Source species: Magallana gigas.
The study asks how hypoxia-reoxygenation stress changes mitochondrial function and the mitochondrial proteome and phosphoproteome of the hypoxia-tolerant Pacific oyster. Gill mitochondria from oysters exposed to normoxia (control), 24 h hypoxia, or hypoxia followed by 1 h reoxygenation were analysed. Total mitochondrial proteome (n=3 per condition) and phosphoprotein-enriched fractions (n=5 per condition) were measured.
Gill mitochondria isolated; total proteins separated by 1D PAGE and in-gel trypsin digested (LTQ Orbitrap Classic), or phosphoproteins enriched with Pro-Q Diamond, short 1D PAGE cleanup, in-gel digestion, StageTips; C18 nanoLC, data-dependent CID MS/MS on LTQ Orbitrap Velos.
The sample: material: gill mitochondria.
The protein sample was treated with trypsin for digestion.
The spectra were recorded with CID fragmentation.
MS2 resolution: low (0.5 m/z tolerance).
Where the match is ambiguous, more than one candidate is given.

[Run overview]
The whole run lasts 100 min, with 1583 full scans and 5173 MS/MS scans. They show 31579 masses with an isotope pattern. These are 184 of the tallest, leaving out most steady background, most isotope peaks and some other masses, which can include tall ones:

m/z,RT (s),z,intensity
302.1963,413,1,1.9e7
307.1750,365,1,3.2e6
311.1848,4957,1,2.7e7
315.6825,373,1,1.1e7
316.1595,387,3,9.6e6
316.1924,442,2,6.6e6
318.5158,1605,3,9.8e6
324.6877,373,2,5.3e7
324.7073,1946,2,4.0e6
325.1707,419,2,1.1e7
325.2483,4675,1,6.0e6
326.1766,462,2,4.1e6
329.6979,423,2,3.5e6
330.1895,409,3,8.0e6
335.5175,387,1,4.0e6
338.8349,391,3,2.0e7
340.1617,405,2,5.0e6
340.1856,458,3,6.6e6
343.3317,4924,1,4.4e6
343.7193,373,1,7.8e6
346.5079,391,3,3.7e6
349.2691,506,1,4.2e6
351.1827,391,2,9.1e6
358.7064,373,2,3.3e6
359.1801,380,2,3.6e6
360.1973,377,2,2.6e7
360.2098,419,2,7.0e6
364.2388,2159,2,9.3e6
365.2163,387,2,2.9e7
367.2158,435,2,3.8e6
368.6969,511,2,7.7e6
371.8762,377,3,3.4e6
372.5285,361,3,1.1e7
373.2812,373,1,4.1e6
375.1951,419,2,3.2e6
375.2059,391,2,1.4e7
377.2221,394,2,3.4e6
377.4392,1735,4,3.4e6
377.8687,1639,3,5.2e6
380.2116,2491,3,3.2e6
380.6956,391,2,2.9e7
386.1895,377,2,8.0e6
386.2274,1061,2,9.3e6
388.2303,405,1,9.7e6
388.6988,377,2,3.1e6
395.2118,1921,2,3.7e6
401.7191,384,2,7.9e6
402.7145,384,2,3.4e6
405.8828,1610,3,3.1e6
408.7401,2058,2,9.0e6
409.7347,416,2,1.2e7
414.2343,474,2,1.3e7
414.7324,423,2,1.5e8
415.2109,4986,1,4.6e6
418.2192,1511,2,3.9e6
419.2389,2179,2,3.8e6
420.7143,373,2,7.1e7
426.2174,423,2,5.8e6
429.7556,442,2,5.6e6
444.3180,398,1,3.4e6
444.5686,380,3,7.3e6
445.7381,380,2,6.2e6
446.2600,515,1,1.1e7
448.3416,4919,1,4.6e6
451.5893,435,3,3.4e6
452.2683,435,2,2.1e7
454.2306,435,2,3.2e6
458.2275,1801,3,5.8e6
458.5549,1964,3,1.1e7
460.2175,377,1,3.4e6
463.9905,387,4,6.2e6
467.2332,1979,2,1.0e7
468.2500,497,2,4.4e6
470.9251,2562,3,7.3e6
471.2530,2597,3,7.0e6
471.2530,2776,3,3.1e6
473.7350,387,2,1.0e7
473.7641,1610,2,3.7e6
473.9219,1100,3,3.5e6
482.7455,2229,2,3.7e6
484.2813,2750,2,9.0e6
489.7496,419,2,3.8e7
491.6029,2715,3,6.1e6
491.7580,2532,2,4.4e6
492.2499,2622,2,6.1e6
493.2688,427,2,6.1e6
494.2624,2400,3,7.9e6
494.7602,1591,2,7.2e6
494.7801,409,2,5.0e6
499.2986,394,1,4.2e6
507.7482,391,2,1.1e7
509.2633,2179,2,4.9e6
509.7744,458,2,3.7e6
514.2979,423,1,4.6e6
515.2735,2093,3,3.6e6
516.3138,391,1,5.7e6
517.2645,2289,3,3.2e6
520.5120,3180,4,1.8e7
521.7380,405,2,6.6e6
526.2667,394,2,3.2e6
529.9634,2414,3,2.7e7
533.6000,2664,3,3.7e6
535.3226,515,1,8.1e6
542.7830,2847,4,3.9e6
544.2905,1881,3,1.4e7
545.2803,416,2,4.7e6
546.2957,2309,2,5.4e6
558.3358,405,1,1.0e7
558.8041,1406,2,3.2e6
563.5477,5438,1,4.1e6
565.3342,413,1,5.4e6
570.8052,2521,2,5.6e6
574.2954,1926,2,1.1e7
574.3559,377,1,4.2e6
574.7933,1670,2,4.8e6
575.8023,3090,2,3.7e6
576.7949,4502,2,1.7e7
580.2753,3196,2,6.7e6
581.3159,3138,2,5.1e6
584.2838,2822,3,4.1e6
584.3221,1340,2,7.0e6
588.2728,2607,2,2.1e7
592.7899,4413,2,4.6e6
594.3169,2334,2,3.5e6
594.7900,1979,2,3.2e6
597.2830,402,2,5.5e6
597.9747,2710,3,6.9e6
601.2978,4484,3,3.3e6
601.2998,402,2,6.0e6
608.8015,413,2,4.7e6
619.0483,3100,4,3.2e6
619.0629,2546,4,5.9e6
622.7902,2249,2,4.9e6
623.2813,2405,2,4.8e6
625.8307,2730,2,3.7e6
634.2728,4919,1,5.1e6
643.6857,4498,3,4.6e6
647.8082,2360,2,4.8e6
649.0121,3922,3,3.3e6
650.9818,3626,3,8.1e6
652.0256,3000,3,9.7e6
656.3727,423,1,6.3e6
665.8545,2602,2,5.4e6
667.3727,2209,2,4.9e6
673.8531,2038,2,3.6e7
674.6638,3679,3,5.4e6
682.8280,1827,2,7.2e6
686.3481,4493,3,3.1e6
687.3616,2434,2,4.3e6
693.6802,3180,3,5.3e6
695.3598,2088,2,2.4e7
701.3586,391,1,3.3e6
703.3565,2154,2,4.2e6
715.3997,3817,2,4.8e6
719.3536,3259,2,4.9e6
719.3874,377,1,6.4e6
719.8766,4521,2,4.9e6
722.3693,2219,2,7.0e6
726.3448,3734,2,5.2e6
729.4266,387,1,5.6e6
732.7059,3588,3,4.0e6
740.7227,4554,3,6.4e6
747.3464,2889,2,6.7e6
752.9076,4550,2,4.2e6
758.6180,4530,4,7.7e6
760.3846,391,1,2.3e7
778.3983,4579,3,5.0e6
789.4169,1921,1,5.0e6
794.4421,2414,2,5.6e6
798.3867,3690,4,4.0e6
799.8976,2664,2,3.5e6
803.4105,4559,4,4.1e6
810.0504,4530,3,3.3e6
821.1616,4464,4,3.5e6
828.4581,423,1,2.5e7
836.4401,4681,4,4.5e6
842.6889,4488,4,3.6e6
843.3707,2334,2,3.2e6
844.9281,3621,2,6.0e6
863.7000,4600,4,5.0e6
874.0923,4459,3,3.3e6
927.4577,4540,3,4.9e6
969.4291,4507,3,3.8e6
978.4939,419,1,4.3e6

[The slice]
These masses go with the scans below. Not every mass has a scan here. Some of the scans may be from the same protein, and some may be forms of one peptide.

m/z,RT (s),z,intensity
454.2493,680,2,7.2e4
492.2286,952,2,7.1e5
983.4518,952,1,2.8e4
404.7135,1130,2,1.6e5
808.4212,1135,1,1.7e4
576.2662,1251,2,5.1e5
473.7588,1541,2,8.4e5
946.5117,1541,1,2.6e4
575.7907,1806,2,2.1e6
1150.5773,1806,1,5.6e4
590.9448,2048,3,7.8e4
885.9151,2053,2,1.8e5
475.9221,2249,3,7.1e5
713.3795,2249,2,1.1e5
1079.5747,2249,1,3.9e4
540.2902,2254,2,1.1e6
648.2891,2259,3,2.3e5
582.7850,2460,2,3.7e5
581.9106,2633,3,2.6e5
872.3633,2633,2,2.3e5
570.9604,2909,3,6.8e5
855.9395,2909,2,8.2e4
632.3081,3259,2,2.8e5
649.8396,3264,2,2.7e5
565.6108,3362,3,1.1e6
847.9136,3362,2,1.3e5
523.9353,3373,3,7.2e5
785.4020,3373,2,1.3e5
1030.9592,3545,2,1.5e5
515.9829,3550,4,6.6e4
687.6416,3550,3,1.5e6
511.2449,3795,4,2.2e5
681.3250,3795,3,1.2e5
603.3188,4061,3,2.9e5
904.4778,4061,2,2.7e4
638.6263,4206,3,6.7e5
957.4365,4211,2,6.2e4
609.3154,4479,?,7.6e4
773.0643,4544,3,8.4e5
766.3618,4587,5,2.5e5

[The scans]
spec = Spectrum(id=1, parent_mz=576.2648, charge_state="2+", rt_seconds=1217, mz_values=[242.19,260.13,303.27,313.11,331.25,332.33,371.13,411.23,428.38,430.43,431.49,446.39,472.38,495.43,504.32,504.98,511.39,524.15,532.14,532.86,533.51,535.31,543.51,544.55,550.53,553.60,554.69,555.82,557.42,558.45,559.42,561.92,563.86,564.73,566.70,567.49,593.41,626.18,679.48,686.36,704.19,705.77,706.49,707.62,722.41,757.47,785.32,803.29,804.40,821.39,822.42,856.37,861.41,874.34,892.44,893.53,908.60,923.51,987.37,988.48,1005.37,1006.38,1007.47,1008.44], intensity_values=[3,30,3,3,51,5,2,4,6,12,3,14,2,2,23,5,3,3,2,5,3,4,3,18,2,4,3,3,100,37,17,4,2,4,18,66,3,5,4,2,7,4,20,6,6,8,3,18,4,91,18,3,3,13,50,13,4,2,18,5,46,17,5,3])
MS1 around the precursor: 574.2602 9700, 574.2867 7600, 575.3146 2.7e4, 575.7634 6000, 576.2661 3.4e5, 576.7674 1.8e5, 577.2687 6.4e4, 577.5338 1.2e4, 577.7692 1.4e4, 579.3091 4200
Peak annotations:
  821.39 y(7) or b(8)
  567.49 precursor-18^2
  331.25 b(4) or y(3)
  892.44 y(8) or b(9)
  1005.37 b(10)
  260.13 b(3) or y(2)
  504.32 y(9)^2
  706.49 y(6)
  803.29 b(8)-18
  987.37 b(10)-18
  1006.38 b(10) 13C
  446.39 b(5)
  874.34 b(9)-18
  430.43 y(4)
  722.41 b(7)
  707.62 y(6) 13C
  988.48 b(10)-18 13C
  303.27 a(4)
  593.41 b(6)
  431.49 y(4) 13C
Possible sequences:
  SGDADM(+15.99)EVALK (99%)

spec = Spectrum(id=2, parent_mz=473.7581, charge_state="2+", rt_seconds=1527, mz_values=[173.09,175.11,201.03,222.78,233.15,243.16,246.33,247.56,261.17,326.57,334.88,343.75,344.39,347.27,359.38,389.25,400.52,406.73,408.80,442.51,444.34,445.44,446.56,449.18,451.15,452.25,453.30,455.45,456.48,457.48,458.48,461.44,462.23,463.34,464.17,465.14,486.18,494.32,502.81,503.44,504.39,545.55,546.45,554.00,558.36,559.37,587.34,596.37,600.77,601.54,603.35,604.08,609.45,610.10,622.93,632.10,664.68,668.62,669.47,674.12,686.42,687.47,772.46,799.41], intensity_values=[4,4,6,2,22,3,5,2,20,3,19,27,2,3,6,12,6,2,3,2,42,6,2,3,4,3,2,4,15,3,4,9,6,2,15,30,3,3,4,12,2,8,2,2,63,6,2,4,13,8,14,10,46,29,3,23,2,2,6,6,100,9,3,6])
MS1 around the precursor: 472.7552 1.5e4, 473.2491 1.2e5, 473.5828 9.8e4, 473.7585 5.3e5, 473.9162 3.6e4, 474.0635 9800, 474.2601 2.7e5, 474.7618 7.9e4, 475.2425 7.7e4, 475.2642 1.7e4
Peak annotations:
  686.42 y(6)
  558.36 y(5)
  444.34 y(4)
  465.14 precursor-18^2
  343.75 y(6)^2
  233.15 a(2)
  261.17 b(2)
  334.88 y(6)-18^2
  389.25 b(3)
  503.44 b(4)
  687.47 y(6) 13C
  445.44 y(4) 13C
  559.37 y(5) 13C
  669.47 y(6)-17
  799.41 y(7)
  246.33 y(2)
  175.11 y(1)
  243.16 b(2)-18
  347.27 y(3)
  772.46 b(7)
  504.39 b(4) 13C
Possible sequences:
  FLQNPTAR (99%)

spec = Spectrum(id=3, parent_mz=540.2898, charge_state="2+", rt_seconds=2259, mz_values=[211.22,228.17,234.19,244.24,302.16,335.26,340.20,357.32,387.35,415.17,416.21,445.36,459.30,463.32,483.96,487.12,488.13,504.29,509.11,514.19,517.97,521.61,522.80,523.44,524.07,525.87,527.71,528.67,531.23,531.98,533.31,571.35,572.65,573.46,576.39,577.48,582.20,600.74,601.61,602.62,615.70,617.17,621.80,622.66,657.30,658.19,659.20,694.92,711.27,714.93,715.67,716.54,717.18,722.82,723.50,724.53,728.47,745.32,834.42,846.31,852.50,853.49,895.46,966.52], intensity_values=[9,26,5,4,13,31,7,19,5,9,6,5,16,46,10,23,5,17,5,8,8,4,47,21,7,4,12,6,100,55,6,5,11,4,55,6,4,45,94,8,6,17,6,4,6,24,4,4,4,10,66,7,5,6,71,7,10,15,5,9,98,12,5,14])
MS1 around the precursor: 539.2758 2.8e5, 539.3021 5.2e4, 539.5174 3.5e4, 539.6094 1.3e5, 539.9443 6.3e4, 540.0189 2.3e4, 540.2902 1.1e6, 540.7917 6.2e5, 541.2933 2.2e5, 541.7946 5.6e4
Peak annotations:
  531.23 precursor-18^2
  852.50 y(7)
  723.50 y(6)
  576.39 y(5)
  463.32 y(4)
  335.26 y(3)
  228.17 b(2)
  357.32 b(3)
  504.29 b(4)
  745.32 b(6)
  966.52 y(8)
  853.49 y(7) 13C
  728.47 b(6)-17
  483.96 y(8)^2
  211.22 b(2)-17
  340.20 b(3)-17
  724.53 y(6) 13C
  577.48 y(5) 13C
  234.19 y(2)
  834.42 y(7)-18
  445.36 y(4)-18
Possible sequences:
  LNEFLQTSK (99%)

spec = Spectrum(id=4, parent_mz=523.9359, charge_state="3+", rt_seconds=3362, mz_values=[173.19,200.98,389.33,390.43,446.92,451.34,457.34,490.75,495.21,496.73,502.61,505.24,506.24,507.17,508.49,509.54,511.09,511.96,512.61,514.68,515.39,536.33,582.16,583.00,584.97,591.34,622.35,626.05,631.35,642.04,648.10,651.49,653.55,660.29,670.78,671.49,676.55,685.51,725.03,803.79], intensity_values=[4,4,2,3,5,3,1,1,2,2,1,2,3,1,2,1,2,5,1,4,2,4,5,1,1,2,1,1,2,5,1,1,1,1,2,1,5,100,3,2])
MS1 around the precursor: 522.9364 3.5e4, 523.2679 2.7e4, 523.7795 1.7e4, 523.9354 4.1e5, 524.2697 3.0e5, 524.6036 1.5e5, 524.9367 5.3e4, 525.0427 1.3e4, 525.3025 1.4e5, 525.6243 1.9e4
Peak annotations:
  685.51 y(11)^2
  446.92 y(7)^2
  642.04 y(10)^2
  676.55 y(11)-18^2
  173.19 a(2)
  536.33 y(4)
  200.98 b(2)
Possible sequences:
  SLSNM(+15.99)EIKDFITR (99%)

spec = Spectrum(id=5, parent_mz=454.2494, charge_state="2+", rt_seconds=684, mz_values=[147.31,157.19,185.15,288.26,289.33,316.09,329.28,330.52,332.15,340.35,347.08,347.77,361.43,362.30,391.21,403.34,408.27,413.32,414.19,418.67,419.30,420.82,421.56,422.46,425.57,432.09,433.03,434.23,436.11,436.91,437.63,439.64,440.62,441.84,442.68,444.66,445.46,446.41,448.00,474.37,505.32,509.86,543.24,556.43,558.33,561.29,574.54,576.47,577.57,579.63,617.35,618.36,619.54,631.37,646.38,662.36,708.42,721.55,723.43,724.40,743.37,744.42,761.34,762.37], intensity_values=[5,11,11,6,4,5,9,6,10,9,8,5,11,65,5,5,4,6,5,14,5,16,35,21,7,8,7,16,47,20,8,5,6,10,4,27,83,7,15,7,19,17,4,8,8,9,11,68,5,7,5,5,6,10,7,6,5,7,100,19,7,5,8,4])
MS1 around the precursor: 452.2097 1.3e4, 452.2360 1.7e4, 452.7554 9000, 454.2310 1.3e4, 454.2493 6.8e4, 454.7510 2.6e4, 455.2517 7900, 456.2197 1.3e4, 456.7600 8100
Peak annotations:
  723.43 y(7)
  445.46 precursor-18^2
  576.47 y(6)
  362.30 y(7)^2
  724.40 y(7) 13C
  505.32 y(5)
  434.23 y(4)
  418.67 y(8)^2
  185.15 b(2)
  157.19 a(2)
  332.15 b(3)
  561.29 b(6)
  329.28 y(3)-18
  558.33 y(6)-18
  761.34 b(8)
  743.37 b(8)-18
  474.37 b(5)
  403.34 b(4)
  577.57 y(6) 13C
  543.24 b(6)-18
  762.37 b(8) 13C
Possible sequences:
  ALM(+15.99)AASSLK (99%)

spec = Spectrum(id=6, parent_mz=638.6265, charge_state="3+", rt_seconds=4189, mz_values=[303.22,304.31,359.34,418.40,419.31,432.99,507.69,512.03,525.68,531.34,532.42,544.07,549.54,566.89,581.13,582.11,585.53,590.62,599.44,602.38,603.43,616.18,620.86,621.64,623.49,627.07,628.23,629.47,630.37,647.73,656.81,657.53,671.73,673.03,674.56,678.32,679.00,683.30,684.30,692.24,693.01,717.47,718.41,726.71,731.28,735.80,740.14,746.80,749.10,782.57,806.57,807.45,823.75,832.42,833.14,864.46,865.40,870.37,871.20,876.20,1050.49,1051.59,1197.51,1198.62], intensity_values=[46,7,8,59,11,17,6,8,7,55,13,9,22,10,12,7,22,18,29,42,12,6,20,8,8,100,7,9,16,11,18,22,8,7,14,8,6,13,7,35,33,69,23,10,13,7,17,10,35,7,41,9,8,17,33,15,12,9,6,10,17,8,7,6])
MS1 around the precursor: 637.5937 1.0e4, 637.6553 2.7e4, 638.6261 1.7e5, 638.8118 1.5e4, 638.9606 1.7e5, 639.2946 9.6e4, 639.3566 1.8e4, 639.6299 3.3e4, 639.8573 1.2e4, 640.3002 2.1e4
Peak annotations:
  717.47 y(6)
  418.40 y(3)
  531.34 y(4)
  303.22 y(2)
  602.38 y(5)
  806.57 b(14)^2
  749.10 b(13)^2
  692.24 b(12)^2
  599.44 b(10)^2
  718.41 y(6) 13C
  656.81 b(11)^2
  432.99 y(7)^2
  832.42 y(14)^2
  1050.49 b(9)
  864.46 y(7)
  532.42 y(4) 13C
  683.30 b(12)-18^2
  603.43 y(5) 13C
  419.31 y(3) 13C
  876.20 y(15)^2
  746.80 y(12)^2
  870.37 b(15)^2
  1051.59 b(9) 13C
  359.34 y(6)^2
  1197.51 b(10)
  673.03 y(11)^2
  525.68 b(9)^2
  1198.62 b(10) 13C
Possible sequences:
  YSTAFHDDLFDALDQR (99%)

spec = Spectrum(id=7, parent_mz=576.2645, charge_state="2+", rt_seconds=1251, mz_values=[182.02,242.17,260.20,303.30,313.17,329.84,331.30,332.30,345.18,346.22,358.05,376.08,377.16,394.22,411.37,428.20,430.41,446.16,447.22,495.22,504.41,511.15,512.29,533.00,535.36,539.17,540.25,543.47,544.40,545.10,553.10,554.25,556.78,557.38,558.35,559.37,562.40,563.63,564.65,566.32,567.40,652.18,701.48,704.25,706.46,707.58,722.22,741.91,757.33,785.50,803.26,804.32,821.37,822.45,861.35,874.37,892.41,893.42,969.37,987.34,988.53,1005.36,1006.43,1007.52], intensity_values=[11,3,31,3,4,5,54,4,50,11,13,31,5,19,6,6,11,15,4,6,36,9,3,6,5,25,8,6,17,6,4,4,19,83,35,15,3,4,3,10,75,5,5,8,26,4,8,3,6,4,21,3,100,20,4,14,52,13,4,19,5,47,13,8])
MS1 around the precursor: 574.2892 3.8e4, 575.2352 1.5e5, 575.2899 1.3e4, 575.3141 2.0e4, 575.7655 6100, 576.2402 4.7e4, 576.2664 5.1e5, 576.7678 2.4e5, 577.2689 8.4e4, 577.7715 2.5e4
The same precursor as scan 1. The peaks in common include that scan's b(5), b(7), b(10), y(4), y(6) and y(9)^2.
Peak annotations:
  821.37 y(7) or b(8)
  567.40 precursor-18^2
  331.30 y(3)
  892.41 y(8) or b(9)
  1005.36 b(10)
  504.41 y(9)^2
  260.20 y(2)
  706.46 y(6)
  803.26 b(8)-18
  559.37 y(5)
  446.16 b(5)
  874.37 b(9)-18
  1006.43 b(10) 13C
  430.41 y(4)
  1007.52 y(9)
  722.22 b(7)
  704.25 b(7)-18
  428.20 b(5)-18
  447.22 b(5) 13C
  707.58 y(6) 13C
  313.17 b(4)-18
  303.30 a(4)
  804.32 b(8)-18 13C
Possible sequences:
  SGDADM(+15.99)EVALK (99%)

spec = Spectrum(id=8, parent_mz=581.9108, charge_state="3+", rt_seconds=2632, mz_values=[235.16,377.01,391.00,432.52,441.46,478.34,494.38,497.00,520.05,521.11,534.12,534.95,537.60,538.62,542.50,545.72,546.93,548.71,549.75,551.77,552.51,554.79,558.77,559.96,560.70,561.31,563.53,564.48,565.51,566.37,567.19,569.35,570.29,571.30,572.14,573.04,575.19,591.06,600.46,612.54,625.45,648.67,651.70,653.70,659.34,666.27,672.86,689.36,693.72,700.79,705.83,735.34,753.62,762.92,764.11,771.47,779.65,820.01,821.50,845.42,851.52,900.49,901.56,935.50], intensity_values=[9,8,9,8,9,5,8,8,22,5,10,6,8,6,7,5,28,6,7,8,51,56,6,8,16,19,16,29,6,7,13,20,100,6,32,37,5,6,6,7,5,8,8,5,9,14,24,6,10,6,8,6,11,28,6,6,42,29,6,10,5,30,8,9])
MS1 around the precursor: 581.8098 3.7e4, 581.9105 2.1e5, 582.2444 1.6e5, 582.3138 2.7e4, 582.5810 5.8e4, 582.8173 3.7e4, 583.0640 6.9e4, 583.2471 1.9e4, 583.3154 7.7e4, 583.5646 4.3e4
Peak annotations:
  552.51 b(10)-18^2
  820.01 b(14)^2
  762.92 b(13)^2
  561.31 b(10)^2
  845.42 b(8)
  659.34 b(6)
  705.83 y(12)-18^2
  689.36 b(12)^2
  625.45 b(11)^2
Possible sequences:
  APFDDLGEEM(+15.99)QKM(+15.99)NS (90%)

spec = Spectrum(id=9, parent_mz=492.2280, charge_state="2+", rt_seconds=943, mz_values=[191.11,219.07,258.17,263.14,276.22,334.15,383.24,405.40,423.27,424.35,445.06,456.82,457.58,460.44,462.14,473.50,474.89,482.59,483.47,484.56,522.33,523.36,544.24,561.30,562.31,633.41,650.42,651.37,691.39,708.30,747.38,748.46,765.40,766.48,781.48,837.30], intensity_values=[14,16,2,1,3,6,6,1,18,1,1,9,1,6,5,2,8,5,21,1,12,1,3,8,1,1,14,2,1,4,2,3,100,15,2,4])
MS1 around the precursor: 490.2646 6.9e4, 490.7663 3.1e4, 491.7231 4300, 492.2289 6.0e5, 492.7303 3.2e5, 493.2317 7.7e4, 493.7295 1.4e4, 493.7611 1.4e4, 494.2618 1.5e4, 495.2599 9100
Peak annotations:
  765.40 y(6)
  483.47 precursor-18^2
  423.27 y(3)
  219.07 b(2)
  766.48 y(6) 13C
  650.42 y(5)
  191.11 a(2)
  522.33 y(4)
  456.82 y(7)^2
  561.30 b(5)
  334.15 b(3)
  383.24 y(6)^2
  462.14 b(4)
  837.30 b(7)
  708.30 b(6)
  748.46 y(6)-17
  544.24 b(5)-17
  276.22 y(2)
  651.37 y(5) 13C
  523.36 y(4) 13C
  562.31 b(5) 13C
  424.35 y(3) 13C
Possible sequences:
  AFDQVM(+15.99)EK (99%)

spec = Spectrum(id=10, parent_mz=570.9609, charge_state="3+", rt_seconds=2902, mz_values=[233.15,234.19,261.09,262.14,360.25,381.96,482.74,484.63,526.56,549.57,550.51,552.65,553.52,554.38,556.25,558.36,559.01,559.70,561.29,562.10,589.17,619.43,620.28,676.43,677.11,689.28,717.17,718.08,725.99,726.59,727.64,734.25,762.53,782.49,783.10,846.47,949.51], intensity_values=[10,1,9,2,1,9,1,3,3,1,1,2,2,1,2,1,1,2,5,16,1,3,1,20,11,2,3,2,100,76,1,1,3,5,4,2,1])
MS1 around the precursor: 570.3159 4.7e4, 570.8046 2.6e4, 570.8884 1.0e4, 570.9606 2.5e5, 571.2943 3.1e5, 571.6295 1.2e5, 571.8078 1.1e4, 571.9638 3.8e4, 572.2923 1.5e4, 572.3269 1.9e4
Peak annotations:
  725.99 y(14)^2
  676.43 y(13)^2
  562.10 y(11)^2
  233.15 a(2)
  261.09 b(2)
  381.96 y(7)^2
  782.49 y(15)^2
  561.29 a(5)
  619.43 y(12)^2
  526.56 y(10)^2
  762.53 y(7)
  484.63 y(14)^3
Possible sequences:
  FLVNDASSDPGKFVSK (99%)

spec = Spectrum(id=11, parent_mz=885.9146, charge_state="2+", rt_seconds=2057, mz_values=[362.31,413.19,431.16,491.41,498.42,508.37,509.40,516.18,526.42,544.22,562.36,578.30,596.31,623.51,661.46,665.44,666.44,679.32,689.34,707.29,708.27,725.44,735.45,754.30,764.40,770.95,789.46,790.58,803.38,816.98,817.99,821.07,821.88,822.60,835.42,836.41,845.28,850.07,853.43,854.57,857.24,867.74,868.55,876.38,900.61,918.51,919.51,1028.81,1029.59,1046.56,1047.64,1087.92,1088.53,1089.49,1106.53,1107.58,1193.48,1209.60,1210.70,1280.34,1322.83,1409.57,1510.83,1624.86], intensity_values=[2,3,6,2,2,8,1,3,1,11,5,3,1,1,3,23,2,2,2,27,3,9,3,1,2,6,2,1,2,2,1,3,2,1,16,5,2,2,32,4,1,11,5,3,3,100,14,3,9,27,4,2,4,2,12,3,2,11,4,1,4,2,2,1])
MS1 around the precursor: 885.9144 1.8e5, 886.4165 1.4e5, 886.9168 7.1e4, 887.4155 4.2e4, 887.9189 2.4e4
Peak annotations:
  918.51 y(9)
  853.43 b(7)
  707.29 b(6)-18
  1046.56 y(10)
  665.44 y(6)
  835.42 b(7)-18
  919.51 y(9) 13C
  1106.53 b(10)
  1209.60 y(11)
  544.22 b(5)-18
  725.44 b(6)
  1029.59 y(10)-17
  431.16 b(4)-18
  770.95 y(14)^2
  562.36 b(5)
  854.57 b(7) 13C
  1088.53 b(10)-18
  1322.83 y(12)
  1210.70 y(11) 13C
  1047.64 y(10) 13C
  578.30 y(5)
  708.27 b(6)-18 13C
  900.61 y(9)-18
  1107.58 b(10) 13C
  735.45 y(13)^2
  1193.48 b(11)
  764.40 y(7)
  666.44 y(6) 13C
Possible sequences:
  ETAM(+15.99)LYQPGVSSETNK (99%)

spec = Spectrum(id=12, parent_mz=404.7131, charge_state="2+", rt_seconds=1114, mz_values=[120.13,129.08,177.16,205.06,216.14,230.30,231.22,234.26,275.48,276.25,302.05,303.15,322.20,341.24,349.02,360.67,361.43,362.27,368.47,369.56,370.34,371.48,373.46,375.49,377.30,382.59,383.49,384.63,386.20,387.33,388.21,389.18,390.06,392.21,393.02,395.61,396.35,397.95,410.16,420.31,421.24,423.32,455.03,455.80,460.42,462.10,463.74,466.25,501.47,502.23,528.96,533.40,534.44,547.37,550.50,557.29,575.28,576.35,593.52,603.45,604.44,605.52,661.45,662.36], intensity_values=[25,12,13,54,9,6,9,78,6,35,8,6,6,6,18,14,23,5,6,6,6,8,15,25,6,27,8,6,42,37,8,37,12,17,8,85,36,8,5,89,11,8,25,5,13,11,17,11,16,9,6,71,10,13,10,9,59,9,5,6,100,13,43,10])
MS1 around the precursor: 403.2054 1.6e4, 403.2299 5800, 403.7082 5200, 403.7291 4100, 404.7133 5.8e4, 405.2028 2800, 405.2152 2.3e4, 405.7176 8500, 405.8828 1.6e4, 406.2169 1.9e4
Peak annotations:
  604.44 y(6)
  420.31 y(4)
  395.61 precursor-18^2
  234.26 y(2)
  533.40 y(5)
  575.28 b(6)
  205.06 b(2)
  661.45 y(7)
  389.18 b(4)
  276.25 b(3)
  177.16 a(2)
  547.37 a(6)
  605.52 y(6) 13C
  460.42 b(5)
  390.06 b(4) 13C
  421.24 y(4) 13C
  534.44 y(5) 13C
  557.29 b(6)-18
  576.35 b(6) 13C
Possible sequences:
  FGAIADSK (99%)

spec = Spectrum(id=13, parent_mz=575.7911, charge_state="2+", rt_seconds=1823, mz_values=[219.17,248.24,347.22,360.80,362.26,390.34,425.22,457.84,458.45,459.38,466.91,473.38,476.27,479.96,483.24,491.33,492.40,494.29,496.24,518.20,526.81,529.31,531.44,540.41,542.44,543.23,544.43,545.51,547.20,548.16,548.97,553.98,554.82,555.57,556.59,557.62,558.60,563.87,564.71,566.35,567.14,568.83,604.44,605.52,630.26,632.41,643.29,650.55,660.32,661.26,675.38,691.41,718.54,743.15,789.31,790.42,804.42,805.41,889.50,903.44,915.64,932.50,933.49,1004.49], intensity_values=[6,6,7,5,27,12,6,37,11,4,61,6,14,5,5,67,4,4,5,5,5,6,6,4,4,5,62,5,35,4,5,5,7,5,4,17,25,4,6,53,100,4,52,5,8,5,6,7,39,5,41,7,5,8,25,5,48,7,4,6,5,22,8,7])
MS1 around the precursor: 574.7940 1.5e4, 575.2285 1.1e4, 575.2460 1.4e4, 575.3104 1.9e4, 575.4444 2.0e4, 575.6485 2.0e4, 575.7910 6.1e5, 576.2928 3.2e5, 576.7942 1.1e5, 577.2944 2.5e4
Peak annotations:
  567.14 precursor-18^2
  491.33 y(4)
  466.91 y(8)^2
  604.44 y(5)
  804.42 y(7)
  675.38 y(6)
  660.32 b(6)
  547.20 b(5)
  362.26 y(3)
  789.31 b(7)
  932.50 y(8)
  476.27 b(4)
  933.49 y(8) 13C
  805.41 y(7) 13C
  1004.49 b(9)
  347.22 b(3)
  903.44 b(8)
  219.17 b(2)
  529.31 b(5)-18
  643.29 b(6)-17
  248.24 y(2)
  632.41 a(6)
  661.26 b(6) 13C
  605.52 y(5) 13C
  790.42 b(7) 13C
  548.16 b(5) 13C
  492.40 y(4) 13C
Possible sequences:
  AFQEAIENTK (99%)

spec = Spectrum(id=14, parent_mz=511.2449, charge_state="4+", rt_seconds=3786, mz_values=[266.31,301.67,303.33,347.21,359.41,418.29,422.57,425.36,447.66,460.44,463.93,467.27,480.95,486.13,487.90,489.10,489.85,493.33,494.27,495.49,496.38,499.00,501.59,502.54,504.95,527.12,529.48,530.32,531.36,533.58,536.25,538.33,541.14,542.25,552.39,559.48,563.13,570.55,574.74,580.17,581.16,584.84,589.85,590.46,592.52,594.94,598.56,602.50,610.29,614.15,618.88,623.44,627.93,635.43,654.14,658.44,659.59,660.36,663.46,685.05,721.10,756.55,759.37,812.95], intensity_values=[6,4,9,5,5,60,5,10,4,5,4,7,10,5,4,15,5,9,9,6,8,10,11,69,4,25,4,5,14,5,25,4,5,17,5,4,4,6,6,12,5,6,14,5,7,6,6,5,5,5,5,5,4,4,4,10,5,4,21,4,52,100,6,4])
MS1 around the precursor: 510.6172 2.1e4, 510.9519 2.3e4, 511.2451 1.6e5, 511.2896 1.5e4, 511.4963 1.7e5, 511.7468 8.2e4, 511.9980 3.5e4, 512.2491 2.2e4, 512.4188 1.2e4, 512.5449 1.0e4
Against scan 6, this peptide measures about 128.09 Da heavier. Recurring here: scan 6's y(2), y(3), y(4) and y(5). Moved by the same mass, divided by the ion's charge: that scan's b(9)^2 to 589.85 (b(10)^2 here), b(10)^2 to 663.46 (b(11)^2 here), b(11)^2 to 721.10 (b(12)^2 here), b(12)^2 to 756.55 (b(13)^2 here).
Peak annotations:
  756.55 b(13)^2
  418.29 y(3)
  721.10 b(12)^2
  663.46 b(11)^2
  589.85 b(10)^2
  531.36 y(4)
  303.33 y(2)
  602.50 y(5)
Possible sequences:
  KYSTAFHDDLFDALDQR (99%)

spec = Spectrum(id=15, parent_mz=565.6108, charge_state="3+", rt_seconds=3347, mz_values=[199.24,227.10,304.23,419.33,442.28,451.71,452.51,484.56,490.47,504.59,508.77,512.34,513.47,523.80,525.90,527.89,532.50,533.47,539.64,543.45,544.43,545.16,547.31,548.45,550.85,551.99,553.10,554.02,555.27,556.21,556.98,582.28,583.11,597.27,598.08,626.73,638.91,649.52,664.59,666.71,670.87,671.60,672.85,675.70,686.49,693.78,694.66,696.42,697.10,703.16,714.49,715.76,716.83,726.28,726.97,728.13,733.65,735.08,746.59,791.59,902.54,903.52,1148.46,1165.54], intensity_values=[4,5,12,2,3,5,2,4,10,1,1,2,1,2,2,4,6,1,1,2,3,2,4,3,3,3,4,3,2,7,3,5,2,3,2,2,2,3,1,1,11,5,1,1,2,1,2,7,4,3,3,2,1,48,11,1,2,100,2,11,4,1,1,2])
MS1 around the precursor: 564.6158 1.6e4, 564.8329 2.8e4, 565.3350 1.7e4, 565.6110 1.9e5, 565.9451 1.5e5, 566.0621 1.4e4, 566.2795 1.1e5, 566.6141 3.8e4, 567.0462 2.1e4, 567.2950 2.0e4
Peak annotations:
  735.08 y(11)^2
  726.28 y(11)-18^2 or y(11)-17^2
  304.23 y(2)
  791.59 y(12)^2
  670.87 y(10)^2
  490.47 y(11)^3
  696.42 b(11)^2
  532.50 y(4)
  582.28 b(9)^2
  227.10 b(2)
  199.24 a(2)
  597.27 y(9)^2
  649.52 b(5)
  442.28 y(7)^2
  638.91 b(10)^2
  419.33 y(3)
  533.47 y(4) 13C
Possible sequences:
  IIQM(+15.99)FYHDVLDER (99%)

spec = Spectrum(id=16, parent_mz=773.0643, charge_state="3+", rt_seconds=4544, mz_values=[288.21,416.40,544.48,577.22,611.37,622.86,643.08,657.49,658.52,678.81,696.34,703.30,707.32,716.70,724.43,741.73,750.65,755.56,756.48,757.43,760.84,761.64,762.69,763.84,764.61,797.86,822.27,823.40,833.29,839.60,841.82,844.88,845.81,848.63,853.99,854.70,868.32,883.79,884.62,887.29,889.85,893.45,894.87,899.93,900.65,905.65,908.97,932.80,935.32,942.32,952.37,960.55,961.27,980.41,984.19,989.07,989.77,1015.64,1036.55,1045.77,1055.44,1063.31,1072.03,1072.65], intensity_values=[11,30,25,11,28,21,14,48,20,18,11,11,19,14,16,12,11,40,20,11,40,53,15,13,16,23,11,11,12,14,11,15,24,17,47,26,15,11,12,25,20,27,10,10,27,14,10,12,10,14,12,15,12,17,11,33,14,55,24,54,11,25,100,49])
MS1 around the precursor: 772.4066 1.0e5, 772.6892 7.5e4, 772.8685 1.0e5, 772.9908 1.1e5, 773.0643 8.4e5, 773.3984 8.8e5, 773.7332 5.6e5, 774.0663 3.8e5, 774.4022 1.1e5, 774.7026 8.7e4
Peak annotations:
  1072.03 b(19)^2
  1015.64 b(18)^2
  1045.77 y(18)^2
  657.49 y(5)
  853.99 y(14)^2
  755.56 y(6)-17
  989.07 y(17)^2
  416.40 y(3)
  900.65 y(7)
  544.48 y(4)
  1063.31 b(19)-18^2
  622.86 y(10)^2
  756.48 y(6)-17 13C
  658.52 y(5) 13C
  764.61 b(14)-18^2
  839.60 b(8)
  288.21 y(2)
Possible sequences:
  NLLNGVLDSFNTEQDLQQLR (99%)

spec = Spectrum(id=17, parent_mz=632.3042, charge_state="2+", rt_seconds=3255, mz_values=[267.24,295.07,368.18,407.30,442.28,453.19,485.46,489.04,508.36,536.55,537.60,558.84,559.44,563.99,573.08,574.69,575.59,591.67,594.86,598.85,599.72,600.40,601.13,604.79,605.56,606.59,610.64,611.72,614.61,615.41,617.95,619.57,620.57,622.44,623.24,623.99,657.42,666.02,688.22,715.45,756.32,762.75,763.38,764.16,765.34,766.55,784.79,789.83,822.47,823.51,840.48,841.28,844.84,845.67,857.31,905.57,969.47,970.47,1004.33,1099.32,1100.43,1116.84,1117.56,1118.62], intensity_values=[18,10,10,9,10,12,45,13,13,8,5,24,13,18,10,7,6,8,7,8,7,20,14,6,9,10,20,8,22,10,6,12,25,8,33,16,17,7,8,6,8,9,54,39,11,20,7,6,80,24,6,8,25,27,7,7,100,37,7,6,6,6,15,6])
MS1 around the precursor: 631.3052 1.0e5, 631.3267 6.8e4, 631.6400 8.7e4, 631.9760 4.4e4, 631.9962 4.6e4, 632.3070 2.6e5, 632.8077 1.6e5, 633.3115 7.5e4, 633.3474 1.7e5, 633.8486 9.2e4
Peak annotations:
  969.47 y(8)
  822.47 y(7)
  485.46 y(8)^2
  970.47 y(8) 13C
  623.24 precursor-18^2
  558.84 y(9)^2
  823.51 y(7) 13C
  267.24 a(2)
  1117.56 b(9)
  508.36 y(4)
  442.28 b(3)
  295.07 b(2)
  407.30 y(3)
  756.32 b(6)
  857.31 b(7)
  1004.33 b(8)
  840.48 b(7)-17
  1118.62 b(9) 13C
Possible sequences:
  FFM(+15.99)GEQTFLK (99%)

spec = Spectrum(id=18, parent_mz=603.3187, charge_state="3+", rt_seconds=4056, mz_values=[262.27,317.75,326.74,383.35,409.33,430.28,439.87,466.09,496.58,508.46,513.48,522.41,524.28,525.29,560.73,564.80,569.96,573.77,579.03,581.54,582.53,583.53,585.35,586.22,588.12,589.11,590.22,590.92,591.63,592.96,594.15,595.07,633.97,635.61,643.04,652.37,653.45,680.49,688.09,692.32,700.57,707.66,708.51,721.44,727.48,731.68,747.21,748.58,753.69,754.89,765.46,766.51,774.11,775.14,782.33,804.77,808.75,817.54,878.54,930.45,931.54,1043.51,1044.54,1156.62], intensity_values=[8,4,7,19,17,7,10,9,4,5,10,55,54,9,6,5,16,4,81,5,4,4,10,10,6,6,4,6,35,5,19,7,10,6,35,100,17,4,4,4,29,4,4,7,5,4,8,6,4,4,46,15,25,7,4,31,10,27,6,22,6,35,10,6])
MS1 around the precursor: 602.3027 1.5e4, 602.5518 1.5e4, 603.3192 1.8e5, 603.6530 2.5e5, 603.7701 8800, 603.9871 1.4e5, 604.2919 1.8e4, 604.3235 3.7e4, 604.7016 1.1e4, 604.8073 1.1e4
Peak annotations:
  652.37 y(5)
  579.03 b(10)^2
  522.41 b(9)^2
  524.28 y(4)
  765.46 y(6)
  1043.51 b(9)
  643.04 b(11)^2
  804.77 y(13)^2
  700.57 b(12)^2
  817.54 b(7) or b(14)^2
  774.11 b(13)^2
  930.45 b(8)
  383.35 y(6)^2
  409.33 y(3) or b(7)^2
  653.45 y(5) 13C
  569.96 b(10)-18^2
  766.51 y(6) 13C
  439.87 y(7)^2
  633.97 b(11)-18^2
  808.75 b(14)-18^2
  1044.54 b(9) 13C
  513.48 b(9)-18^2
  525.29 y(4) 13C
  466.09 b(8)^2
  262.27 y(2)
  326.74 y(5)^2
  430.28 b(4)
  931.54 b(8) 13C
  1156.62 b(10)
  878.54 y(7)
  496.58 y(8)^2
Possible sequences:
  SLTKEEELLLQDFSR (99%)

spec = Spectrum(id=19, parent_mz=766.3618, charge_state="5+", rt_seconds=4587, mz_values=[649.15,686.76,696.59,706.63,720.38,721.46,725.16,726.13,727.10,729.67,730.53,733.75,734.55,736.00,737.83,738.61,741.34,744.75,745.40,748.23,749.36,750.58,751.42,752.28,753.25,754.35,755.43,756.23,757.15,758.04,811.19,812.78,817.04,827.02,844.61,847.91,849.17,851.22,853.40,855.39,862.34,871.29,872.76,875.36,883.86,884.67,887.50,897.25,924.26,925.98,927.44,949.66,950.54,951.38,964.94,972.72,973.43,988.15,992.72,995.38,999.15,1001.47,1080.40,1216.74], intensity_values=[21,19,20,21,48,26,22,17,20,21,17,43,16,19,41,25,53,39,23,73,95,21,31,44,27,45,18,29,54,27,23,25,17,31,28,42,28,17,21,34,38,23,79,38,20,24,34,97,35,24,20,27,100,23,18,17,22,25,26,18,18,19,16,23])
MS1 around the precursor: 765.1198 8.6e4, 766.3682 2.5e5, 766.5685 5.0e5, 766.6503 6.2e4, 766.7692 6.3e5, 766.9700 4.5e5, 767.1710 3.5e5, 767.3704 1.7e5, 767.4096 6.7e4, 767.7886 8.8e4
Peak annotations: none
Possible sequences: unidentified

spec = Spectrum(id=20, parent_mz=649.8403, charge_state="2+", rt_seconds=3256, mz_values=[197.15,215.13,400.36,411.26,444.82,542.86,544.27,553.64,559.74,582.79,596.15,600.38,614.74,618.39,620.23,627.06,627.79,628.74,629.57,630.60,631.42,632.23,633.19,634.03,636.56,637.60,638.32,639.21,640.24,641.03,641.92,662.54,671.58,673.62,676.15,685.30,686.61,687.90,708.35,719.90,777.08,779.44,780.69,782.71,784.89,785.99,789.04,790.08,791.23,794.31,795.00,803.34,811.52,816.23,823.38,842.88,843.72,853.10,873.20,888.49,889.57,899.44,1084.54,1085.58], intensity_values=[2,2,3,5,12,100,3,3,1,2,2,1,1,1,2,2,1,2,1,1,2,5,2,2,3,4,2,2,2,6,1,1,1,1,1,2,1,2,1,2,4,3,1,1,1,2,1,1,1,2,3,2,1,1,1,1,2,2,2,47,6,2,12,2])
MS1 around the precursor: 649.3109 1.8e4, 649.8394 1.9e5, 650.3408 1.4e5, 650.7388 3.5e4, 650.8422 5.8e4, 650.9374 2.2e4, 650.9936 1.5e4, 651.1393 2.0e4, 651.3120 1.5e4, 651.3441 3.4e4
Peak annotations:
  542.86 y(9)^2
  888.49 y(7)
  1084.54 y(9)
  444.82 y(7)^2
  641.03 precursor-18^2
  889.57 y(7) 13C
  411.26 b(4)
  400.36 y(3)
  197.15 b(2)-18
  1085.58 y(9) 13C
  899.44 b(8)
Possible sequences:
  TLPVPEFDPQR (99%)

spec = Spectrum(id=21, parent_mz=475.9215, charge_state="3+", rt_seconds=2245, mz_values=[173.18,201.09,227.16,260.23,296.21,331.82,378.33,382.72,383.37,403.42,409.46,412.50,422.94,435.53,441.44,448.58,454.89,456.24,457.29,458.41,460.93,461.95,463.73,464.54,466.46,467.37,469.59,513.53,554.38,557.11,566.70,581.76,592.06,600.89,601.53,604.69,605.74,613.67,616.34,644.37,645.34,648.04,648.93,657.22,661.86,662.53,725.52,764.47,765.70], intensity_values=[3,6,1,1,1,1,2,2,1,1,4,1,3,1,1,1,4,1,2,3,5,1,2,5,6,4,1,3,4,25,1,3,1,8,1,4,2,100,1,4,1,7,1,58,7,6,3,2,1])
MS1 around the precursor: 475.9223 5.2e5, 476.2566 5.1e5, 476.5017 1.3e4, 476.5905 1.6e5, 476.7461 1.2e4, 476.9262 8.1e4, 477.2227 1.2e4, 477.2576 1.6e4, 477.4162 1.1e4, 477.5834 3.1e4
Peak annotations:
  613.67 y(10)^2
  657.22 y(11)^2
  557.11 y(9)^2
  662.53 b(6)
  201.09 b(2)
  554.38 y(4)
  644.37 b(6)-18
  513.53 y(8)^2
  173.18 a(2)
  764.47 y(6)
  645.34 b(6)-18 13C
Possible sequences:
  ISLSNM(+15.99)PIIEHR (99%)

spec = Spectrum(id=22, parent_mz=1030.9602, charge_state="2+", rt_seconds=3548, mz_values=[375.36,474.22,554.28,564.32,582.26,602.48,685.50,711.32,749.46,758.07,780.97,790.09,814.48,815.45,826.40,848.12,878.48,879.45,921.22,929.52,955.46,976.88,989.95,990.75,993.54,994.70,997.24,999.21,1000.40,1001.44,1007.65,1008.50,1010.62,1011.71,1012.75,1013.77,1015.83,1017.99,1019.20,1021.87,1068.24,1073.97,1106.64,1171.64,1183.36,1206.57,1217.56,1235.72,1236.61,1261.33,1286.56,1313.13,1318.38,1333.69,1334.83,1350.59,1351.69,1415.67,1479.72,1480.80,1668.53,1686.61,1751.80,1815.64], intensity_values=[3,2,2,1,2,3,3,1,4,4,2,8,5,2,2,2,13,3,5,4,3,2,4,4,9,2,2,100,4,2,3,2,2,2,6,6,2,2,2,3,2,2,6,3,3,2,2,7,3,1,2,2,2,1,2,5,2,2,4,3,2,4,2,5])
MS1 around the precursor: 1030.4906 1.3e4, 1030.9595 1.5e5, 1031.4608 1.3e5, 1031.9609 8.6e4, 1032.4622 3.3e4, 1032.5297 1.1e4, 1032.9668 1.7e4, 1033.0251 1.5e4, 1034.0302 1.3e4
Peak annotations:
  878.48 y(7)
  993.54 y(8)
  790.09 y(13)^2
  1235.72 y(10)
  1106.64 y(9)
  1815.64 b(15)
  921.22 y(15)^2
  1350.59 y(11)
  1479.72 y(12)
  1686.61 b(14)
  749.46 y(6)
  1183.36 b(10)
  1236.61 y(10) 13C
  602.48 y(5)
  375.36 y(3)
  879.45 y(7) 13C
  955.46 b(8)
  1480.80 y(12) 13C
  1351.69 y(11) 13C
  1217.56 y(10)-18
  994.70 y(8) 13C
Possible sequences:
  GYFDVEDEIDEM(+15.99)KVEAR (99%)

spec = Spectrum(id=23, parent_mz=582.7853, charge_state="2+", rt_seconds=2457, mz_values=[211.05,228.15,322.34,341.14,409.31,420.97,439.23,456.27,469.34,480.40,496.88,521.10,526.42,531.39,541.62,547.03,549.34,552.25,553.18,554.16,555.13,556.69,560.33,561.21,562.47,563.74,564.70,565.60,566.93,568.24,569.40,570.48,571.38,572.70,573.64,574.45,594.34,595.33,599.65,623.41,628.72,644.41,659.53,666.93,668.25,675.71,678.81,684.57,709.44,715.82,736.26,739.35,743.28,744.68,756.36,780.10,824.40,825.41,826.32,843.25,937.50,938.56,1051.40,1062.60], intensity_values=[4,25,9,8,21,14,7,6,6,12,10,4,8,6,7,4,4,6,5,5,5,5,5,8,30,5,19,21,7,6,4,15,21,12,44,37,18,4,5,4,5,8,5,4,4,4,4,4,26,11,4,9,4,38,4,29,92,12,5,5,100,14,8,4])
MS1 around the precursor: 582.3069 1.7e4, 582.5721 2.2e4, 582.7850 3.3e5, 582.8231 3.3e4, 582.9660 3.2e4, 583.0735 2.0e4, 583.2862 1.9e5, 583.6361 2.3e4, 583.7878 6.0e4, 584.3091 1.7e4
Peak annotations:
  937.50 y(8)
  824.40 y(7)
  573.64 precursor-18^2
  709.44 y(6)
  228.15 b(2)
  571.38 b(5)
  409.31 y(3)
  594.34 y(5)
  938.56 y(8) 13C
  480.40 y(4)
  739.35 b(7)-17
  322.34 y(2)
  526.42 y(9)^2
  439.23 b(4)-17
  456.27 b(4)
  469.34 y(8)^2
  756.36 b(7)
  595.33 y(5) 13C
Possible sequences:
  INIDDNASFR (99%)

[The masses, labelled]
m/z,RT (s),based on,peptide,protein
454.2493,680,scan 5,ALM(+15.99)AASSLK,"Succinate--CoA ligase [ADP-forming] subunit beta, mitochondrial (K1QCQ5)"
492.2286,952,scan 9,AFDQVM(+15.99)EK,Aminopeptidase N (A0A8W8MFB7)
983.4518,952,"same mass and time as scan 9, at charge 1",AFDQVM(+15.99)EK,Aminopeptidase N (A0A8W8MFB7)
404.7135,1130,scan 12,FGAIADSK,Aminopeptidase N (A0A8W8MFB7)
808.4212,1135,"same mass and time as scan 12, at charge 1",FGAIADSK,Aminopeptidase N (A0A8W8MFB7)
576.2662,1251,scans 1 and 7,SGDADM(+15.99)EVALK,Aminopeptidase N (A0A8W8MFB7)
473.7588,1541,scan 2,FLQNPTAR,Aminopeptidase N (A0A8W8MFB7)
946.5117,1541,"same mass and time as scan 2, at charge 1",FLQNPTAR,Aminopeptidase N (A0A8W8MFB7)
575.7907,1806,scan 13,AFQEAIENTK,Aminopeptidase N (A0A8W8MFB7)
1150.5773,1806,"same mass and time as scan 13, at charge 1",AFQEAIENTK,Aminopeptidase N (A0A8W8MFB7)
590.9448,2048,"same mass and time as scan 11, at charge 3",ETAM(+15.99)LYQPGVSSETNK,Aminopeptidase N (A0A8W8MFB7)
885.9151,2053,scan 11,ETAM(+15.99)LYQPGVSSETNK,Aminopeptidase N (A0A8W8MFB7)
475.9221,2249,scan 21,ISLSNM(+15.99)PIIEHR,Aminopeptidase N (A0A8W8MFB7)
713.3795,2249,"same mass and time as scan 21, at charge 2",ISLSNM(+15.99)PIIEHR,Aminopeptidase N (A0A8W8MFB7)
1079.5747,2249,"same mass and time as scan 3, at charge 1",LNEFLQTSK,a variant or close relative of Aminopeptidase N (A0A8W8MFB7)
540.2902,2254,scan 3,LNEFLQTSK,a variant or close relative of Aminopeptidase N (A0A8W8MFB7)
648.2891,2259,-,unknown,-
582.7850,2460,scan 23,INIDDNASFR,"Succinate--CoA ligase [ADP-forming] subunit beta, mitochondrial (K1QCQ5)"
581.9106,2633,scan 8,APFDDLGEEM(+15.99)QKM(+15.99)NS,"Solute carrier family 2, facilitated glucose transporter member 1 (K1QTP5)"
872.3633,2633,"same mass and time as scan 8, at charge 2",APFDDLGEEM(+15.99)QKM(+15.99)NS,"Solute carrier family 2, facilitated glucose transporter member 1 (K1QTP5)"
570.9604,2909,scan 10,FLVNDASSDPGKFVSK,Aminopeptidase N (A0A8W8MFB7)
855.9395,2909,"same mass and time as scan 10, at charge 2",FLVNDASSDPGKFVSK,Aminopeptidase N (A0A8W8MFB7)
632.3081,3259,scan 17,FFM(+15.99)GEQTFLK,Aminopeptidase N (A0A8W8MFB7)
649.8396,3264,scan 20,TLPVPEFDPQR,Aminopeptidase N (A0A8W8MFB7)
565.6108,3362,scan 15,IIQM(+15.99)FYHDVLDER,"Solute carrier family 2, facilitated glucose transporter member 1 (K1QTP5)"
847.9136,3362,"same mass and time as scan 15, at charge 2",IIQM(+15.99)FYHDVLDER,"Solute carrier family 2, facilitated glucose transporter member 1 (K1QTP5)"
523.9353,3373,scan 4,SLSNM(+15.99)EIKDFITR,a variant or close relative of Aminopeptidase N (A0A8W8MFB7)
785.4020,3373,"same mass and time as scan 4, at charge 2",SLSNM(+15.99)EIKDFITR,a variant or close relative of Aminopeptidase N (A0A8W8MFB7)
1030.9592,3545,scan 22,GYFDVEDEIDEM(+15.99)KVEAR,"Solute carrier family 2, facilitated glucose transporter member 1 (K1QTP5)"
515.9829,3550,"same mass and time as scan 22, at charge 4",GYFDVEDEIDEM(+15.99)KVEAR,"Solute carrier family 2, facilitated glucose transporter member 1 (K1QTP5)"
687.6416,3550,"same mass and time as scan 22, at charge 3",GYFDVEDEIDEM(+15.99)KVEAR,"Solute carrier family 2, facilitated glucose transporter member 1 (K1QTP5)"
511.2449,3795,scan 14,KYSTAFHDDLFDALDQR,Aminopeptidase N (A0A8W8MFB7)
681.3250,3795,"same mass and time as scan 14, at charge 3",KYSTAFHDDLFDALDQR,Aminopeptidase N (A0A8W8MFB7)
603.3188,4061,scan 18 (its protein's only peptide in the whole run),SLTKEEELLLQDFSR,Translocon-associated protein subunit gamma (K1QJW6) (rests on one peptide)
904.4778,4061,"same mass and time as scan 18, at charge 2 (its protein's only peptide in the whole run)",SLTKEEELLLQDFSR,Translocon-associated protein subunit gamma (K1QJW6) (rests on one peptide)
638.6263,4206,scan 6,YSTAFHDDLFDALDQR,Aminopeptidase N (A0A8W8MFB7)
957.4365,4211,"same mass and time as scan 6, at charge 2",YSTAFHDDLFDALDQR,Aminopeptidase N (A0A8W8MFB7)
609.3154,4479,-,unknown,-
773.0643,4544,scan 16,NLLNGVLDSFNTEQDLQQLR,Aminopeptidase N (A0A8W8MFB7)
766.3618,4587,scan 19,unknown,-

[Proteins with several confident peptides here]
- Scans 1, 2, 3, 4, 6, 7, 9, 10, 11, 12, 13, 14, 16, 17, 20 and 21: 15 peptides of Aminopeptidase N (A0A8W8MFB7, Magallana gigas) or of its close relatives.
- Scans 5 and 23: 2 peptides of Succinate--CoA ligase [ADP-forming] subunit beta, mitochondrial (CGI_10016417, K1QCQ5, Magallana gigas). These scans cover residues 264-273 and 407-415 of its 452 residues.
- Scans 8, 15 and 22: 3 peptides of Solute carrier family 2, facilitated glucose transporter member 1 (CGI_10027842, K1QTP5, Magallana gigas). These scans cover residues 88-100, 315-331 and 565-579 of its 579 residues.